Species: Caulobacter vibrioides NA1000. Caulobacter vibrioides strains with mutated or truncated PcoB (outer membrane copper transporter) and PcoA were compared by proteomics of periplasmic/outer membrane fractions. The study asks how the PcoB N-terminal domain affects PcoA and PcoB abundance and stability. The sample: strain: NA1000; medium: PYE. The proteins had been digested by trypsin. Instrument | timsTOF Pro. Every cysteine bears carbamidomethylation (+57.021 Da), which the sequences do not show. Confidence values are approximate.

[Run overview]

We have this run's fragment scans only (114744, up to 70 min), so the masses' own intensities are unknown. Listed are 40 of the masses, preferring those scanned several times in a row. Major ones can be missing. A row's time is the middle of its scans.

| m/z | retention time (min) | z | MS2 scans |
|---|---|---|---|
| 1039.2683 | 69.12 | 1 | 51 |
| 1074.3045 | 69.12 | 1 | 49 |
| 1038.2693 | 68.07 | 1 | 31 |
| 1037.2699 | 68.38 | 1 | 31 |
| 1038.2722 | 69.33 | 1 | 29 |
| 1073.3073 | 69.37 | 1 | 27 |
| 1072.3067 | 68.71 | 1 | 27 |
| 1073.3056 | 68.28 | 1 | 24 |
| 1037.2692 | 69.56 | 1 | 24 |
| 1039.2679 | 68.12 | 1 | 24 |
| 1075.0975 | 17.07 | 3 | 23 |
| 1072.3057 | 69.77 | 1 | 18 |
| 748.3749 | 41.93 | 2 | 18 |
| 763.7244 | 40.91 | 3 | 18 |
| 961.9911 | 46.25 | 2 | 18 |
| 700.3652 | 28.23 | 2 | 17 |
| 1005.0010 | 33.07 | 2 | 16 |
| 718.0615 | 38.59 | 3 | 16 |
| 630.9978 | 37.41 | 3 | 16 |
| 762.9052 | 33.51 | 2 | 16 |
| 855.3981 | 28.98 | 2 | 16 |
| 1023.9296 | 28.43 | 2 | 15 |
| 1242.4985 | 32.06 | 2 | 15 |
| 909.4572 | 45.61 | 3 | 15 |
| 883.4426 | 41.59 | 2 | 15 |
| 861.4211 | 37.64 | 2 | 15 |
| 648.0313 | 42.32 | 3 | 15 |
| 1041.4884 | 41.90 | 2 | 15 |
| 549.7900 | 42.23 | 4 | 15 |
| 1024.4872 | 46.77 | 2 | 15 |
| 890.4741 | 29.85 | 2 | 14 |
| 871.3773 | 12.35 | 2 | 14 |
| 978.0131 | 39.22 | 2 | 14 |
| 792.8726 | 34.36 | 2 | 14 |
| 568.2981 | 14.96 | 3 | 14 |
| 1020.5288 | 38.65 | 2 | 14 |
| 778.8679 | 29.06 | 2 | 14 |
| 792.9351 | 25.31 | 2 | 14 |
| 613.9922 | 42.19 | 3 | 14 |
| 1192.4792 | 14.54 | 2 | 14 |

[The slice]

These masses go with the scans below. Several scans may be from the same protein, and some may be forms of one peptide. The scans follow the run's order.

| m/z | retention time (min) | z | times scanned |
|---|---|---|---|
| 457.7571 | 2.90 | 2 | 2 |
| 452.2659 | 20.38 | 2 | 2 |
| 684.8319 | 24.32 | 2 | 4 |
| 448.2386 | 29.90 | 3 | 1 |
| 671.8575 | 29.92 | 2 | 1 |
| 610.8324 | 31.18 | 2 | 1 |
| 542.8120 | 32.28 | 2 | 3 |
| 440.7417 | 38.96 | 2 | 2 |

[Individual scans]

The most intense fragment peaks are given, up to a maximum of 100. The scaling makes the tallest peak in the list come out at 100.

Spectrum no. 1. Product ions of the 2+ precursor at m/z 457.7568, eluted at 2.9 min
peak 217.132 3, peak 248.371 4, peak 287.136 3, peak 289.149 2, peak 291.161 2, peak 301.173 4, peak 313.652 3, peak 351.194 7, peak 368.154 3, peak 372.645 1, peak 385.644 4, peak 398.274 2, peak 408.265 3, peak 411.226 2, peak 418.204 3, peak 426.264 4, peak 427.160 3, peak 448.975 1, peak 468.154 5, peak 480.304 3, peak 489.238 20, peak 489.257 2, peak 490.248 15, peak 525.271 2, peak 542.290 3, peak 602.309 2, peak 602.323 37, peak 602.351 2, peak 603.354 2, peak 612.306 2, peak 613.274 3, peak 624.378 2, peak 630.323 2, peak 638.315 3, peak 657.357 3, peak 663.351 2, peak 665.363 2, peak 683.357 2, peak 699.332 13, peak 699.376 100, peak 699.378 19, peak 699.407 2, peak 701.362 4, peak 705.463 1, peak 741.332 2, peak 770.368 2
Assignment: SKPIAENR
Est. probability: 98%
Assigned peaks: 602.323 -> y(5); 489.238 -> y(4); 699.378 -> y(6); 426.264 -> b(4); 418.204 -> y(3); 408.265 -> b(4)-18; 398.274 -> a(4)

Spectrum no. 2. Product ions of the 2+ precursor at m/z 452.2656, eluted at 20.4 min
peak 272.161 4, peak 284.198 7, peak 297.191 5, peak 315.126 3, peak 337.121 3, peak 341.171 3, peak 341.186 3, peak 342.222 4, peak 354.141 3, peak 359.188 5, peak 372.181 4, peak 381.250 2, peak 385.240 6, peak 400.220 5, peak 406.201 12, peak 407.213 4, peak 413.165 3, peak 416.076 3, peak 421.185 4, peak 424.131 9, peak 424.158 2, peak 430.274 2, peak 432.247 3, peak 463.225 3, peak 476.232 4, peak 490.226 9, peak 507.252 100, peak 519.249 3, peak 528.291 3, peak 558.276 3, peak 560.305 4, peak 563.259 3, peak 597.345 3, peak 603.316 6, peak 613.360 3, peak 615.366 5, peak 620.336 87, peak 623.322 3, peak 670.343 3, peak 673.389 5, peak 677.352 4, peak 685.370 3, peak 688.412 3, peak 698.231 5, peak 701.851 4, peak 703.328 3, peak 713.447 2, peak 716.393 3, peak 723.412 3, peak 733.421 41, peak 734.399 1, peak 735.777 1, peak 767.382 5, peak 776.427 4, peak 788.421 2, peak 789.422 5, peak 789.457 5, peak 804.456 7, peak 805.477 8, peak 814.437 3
Assignment: VAIITGSSR
Est. probability: 99%
Assigned peaks: 507.252 -> y(5); 620.336 -> y(6); 733.421 -> y(7); 406.201 -> y(4); 490.226 -> y(5)-17; 804.456 -> y(8); 284.198 -> b(3); 272.161 -> int ITG; 716.393 -> y(7)-17

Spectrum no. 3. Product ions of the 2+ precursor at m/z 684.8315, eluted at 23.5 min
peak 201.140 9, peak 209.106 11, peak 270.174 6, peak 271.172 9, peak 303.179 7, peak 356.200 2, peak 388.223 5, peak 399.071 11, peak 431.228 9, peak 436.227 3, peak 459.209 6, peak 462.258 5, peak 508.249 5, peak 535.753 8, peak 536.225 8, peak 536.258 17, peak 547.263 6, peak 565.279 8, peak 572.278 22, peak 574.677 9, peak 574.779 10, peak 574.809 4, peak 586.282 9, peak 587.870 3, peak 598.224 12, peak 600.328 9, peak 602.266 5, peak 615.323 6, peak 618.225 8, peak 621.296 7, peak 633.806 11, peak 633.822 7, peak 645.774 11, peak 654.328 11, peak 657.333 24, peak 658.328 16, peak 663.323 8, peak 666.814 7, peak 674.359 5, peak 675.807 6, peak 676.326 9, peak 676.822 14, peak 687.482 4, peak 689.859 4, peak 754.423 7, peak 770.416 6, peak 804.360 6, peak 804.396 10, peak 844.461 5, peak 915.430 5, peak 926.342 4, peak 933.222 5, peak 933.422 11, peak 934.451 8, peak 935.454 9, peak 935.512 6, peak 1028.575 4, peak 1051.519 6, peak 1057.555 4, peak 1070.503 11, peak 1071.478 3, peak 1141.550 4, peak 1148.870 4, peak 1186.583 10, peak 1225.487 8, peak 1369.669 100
Assignment: NLAHEFGPDNVR
Est. probability: 99%
Assigned peaks: 657.333 -> y(6); 676.822 -> precursor-17^2+ isotope; 1070.503 -> y(9); 804.396 -> y(7); 676.326 -> precursor-17^2+; 271.172 -> a(3); 535.753 -> y(9)^2+; 565.279 -> b(5); 547.263 -> b(5)-18; 388.223 -> y(3); 915.430 -> y(8)-18; 1141.550 -> y(10); 436.227 -> b(4)

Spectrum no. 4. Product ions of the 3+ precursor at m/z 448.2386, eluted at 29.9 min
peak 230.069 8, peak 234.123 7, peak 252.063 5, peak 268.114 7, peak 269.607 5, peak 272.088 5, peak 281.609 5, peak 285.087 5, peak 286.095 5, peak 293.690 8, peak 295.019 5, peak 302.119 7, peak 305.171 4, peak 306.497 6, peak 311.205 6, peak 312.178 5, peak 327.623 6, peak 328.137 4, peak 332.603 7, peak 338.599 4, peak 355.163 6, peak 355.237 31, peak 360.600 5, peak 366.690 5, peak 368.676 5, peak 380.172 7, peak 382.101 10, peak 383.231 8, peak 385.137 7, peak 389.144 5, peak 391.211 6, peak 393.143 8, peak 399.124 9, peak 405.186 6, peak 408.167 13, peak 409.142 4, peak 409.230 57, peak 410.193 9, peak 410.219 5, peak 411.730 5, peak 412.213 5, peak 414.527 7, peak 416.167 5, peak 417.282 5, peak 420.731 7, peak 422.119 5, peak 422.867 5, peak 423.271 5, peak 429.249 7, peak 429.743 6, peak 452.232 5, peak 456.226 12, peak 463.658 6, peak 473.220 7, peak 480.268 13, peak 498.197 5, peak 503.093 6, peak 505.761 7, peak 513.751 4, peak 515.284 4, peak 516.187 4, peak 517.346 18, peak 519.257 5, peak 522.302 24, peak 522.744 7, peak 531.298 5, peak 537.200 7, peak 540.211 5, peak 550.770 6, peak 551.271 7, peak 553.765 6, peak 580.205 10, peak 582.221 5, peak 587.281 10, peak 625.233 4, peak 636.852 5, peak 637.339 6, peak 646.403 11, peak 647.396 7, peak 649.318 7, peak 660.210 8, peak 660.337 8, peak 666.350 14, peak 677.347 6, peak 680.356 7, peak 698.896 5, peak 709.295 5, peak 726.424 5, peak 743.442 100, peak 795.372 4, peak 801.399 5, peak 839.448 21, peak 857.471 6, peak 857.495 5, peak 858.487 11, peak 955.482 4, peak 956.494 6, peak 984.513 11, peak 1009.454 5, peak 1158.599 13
Assignment: ALWDNPETLKR
Est. probability: 90%
Assigned peaks: 743.442 -> y(6); 517.346 -> y(4); 1158.599 -> y(9); 646.403 -> y(5); 420.731 -> y(7)-17^2+; 429.249 -> y(7)^2+; 726.424 -> y(6)-17; 857.495 -> y(7); 955.482 -> y(8)-17

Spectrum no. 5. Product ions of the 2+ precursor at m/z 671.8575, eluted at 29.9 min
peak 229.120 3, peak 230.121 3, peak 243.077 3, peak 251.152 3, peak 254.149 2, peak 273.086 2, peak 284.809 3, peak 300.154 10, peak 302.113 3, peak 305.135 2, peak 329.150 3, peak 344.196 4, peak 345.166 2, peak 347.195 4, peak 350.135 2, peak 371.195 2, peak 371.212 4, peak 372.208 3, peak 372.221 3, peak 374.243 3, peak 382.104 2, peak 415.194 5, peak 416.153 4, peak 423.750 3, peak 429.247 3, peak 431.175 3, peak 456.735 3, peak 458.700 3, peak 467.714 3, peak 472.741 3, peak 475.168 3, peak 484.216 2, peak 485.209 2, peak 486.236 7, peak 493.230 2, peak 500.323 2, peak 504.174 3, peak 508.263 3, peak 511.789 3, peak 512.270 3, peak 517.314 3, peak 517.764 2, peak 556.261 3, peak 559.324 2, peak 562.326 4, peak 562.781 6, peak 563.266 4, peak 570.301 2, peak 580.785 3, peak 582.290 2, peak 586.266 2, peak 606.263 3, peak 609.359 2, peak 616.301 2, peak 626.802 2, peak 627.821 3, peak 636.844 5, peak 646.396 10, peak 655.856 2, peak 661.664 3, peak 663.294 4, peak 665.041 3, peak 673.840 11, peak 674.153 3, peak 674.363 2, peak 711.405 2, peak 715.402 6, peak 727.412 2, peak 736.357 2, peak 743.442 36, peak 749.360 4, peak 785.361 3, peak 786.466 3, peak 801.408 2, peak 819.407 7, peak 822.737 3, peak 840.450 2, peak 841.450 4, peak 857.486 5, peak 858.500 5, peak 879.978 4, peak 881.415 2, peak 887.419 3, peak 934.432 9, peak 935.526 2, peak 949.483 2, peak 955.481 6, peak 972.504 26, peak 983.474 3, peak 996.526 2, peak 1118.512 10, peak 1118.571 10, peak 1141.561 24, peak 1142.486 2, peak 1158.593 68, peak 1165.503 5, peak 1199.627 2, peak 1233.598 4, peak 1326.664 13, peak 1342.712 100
Same neutral mass as scan 4, in a different charge state and at about the same time. The peaks in common include that scan's y(5), y(6), y(7), y(7)^2+ and y(9).
Assignment: ALWDNPETLKR
Est. probability: 99%
Assigned peaks: 1342.712 -> precursor; 1158.593 -> y(9); 743.442 -> y(6); 972.504 -> y(8); 1141.561 -> y(9)-17; 646.396 -> y(5); 486.236 -> b(4); 955.481 -> y(8)-17; 857.486 -> y(7); 371.212 -> b(3); 372.221 -> y(6)^2+; 429.247 -> y(7)^2+; 500.323 -> y(4)-17

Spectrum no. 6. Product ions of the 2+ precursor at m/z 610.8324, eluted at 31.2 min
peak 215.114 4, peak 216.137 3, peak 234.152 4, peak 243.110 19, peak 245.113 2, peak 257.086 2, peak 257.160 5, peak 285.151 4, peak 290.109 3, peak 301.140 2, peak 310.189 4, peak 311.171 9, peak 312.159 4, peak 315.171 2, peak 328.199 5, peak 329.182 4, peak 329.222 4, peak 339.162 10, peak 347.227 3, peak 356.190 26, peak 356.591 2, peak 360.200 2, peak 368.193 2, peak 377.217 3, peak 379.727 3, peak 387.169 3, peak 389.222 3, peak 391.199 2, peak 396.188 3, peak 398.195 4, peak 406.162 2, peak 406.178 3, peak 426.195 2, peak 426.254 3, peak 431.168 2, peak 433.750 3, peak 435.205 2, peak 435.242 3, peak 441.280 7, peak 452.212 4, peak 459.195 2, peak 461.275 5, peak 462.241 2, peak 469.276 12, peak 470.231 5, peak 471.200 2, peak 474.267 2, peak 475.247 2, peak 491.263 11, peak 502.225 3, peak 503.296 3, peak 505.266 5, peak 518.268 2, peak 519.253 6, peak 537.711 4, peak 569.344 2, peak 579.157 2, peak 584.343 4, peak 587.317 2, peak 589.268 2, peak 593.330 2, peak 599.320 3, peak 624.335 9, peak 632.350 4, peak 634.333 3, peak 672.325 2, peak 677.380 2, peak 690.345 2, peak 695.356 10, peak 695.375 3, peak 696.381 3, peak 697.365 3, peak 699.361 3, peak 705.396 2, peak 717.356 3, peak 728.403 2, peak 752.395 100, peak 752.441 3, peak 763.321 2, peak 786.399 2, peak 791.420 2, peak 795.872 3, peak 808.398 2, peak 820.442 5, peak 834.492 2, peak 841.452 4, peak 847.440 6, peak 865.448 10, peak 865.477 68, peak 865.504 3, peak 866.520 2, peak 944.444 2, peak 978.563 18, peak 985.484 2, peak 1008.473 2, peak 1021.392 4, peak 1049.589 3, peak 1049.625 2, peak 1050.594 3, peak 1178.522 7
Assignment: GNAIIGAYNISK
Est. probability: 99%
Assigned peaks: 752.395 -> y(7); 865.477 -> y(8); 356.190 -> b(4); 243.110 -> b(3); 978.563 -> y(9); 469.276 -> b(5); 339.162 -> b(4)-17; 624.335 -> y(5); 441.280 -> a(5); 328.199 -> a(4); 461.275 -> y(4); 215.114 -> a(3); 329.222 -> y(3)-18; 347.227 -> y(3); 695.375 -> y(6); 216.137 -> y(2)-18; 1049.589 -> y(10); 1050.594 -> y(10) isotope; 391.199 -> int YNI; 368.193 -> y(7)-17^2+

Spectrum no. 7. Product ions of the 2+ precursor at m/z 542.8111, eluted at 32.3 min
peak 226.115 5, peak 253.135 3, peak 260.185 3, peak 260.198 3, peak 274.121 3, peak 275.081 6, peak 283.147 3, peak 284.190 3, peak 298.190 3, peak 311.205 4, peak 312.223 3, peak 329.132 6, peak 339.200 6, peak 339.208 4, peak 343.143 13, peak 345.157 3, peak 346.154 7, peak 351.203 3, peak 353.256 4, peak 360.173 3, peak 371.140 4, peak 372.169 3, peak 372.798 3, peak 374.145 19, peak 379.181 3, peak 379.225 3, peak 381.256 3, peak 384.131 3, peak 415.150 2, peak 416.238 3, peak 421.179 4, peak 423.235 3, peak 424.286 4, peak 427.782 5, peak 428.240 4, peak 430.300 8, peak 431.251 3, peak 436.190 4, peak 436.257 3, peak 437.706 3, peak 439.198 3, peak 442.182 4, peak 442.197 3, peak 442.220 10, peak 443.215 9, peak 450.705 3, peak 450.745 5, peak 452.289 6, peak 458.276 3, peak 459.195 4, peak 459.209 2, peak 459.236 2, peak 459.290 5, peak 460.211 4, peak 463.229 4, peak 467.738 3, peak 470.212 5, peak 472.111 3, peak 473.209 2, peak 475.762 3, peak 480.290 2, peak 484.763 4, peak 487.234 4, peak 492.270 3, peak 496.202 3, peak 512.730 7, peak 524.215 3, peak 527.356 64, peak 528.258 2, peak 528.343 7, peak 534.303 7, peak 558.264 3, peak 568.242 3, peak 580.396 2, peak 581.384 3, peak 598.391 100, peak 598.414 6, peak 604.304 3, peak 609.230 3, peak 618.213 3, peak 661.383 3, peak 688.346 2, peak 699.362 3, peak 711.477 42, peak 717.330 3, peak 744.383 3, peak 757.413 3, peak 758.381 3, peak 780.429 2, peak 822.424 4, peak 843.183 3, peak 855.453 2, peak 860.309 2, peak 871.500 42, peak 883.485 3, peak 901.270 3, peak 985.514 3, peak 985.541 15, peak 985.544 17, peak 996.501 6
Assignment: VNCIAPGLIK
Est. probability: 99%
Assigned peaks: 598.391 -> y(6); 527.356 -> y(5); 711.477 -> y(7); 871.500 -> y(8); 374.145 -> b(3); 985.544 -> y(9); 430.300 -> y(4); 346.154 -> a(3); 534.303 -> precursor-17^2+; 339.200 -> int IAPG; 275.081 -> int NC; 470.212 -> b(4)-17; 487.234 -> b(4); 484.763 -> y(9)-17^2+; 260.198 -> y(2); 558.264 -> b(5); 274.121 -> int CI; 345.157 -> int CIA; 436.257 -> y(8)^2+; 459.236 -> a(4)

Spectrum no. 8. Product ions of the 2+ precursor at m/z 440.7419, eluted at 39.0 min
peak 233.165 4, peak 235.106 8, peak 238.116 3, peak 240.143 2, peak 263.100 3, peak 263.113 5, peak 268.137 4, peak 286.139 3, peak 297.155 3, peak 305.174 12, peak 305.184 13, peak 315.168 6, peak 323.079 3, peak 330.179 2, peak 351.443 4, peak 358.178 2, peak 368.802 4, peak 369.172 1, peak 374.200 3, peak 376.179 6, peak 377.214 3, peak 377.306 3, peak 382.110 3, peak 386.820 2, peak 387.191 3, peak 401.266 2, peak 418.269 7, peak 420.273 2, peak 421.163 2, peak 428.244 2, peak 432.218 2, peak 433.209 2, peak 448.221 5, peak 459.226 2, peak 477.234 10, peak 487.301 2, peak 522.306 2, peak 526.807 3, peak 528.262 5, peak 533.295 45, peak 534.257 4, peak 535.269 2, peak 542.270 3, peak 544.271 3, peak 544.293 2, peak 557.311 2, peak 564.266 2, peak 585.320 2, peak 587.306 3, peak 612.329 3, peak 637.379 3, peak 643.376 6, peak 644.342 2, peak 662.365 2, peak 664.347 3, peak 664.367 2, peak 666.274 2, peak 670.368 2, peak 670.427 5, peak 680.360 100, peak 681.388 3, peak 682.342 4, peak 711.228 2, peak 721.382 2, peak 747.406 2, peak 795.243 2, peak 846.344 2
Assignment: SLFDLTGK
Est. probability: 95%
Assigned peaks: 680.360 -> y(6); 533.295 -> y(5); 305.184 -> y(3); 477.234 -> int FDLT; 418.269 -> y(4); 387.191 -> int DLTG; 330.179 -> b(3)-18

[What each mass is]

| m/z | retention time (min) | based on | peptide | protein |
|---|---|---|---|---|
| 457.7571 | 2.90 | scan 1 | SKPIAENR | smpB |
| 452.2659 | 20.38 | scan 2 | VAIITGSSR | D-xylose 1-dehydrogenase (A0A0H3CCJ8) |
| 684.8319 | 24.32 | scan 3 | NLAHEFGPDNVR | D-xylose 1-dehydrogenase (A0A0H3CCJ8) |
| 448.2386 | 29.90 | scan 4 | ALWDNPETLKR | D-xylose 1-dehydrogenase (A0A0H3CCJ8) |
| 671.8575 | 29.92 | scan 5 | ALWDNPETLKR | D-xylose 1-dehydrogenase (A0A0H3CCJ8) |
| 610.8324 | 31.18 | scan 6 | GNAIIGAYNISK | D-xylose 1-dehydrogenase (A0A0H3CCJ8) |
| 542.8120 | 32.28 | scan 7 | VNCIAPGLIK | D-xylose 1-dehydrogenase (A0A0H3CCJ8) |
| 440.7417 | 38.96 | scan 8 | SLFDLTGK | D-xylose 1-dehydrogenase (A0A0H3CCJ8) |

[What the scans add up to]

- Scans 2, 3, 4, 5, 6, 7 and 8: 6 peptides of D-xylose 1-dehydrogenase (CCNA_03172, A0A0H3CCJ8). These scans cover residues 2-18, 153-164, 173-194 and 200-210 of its 254 residues.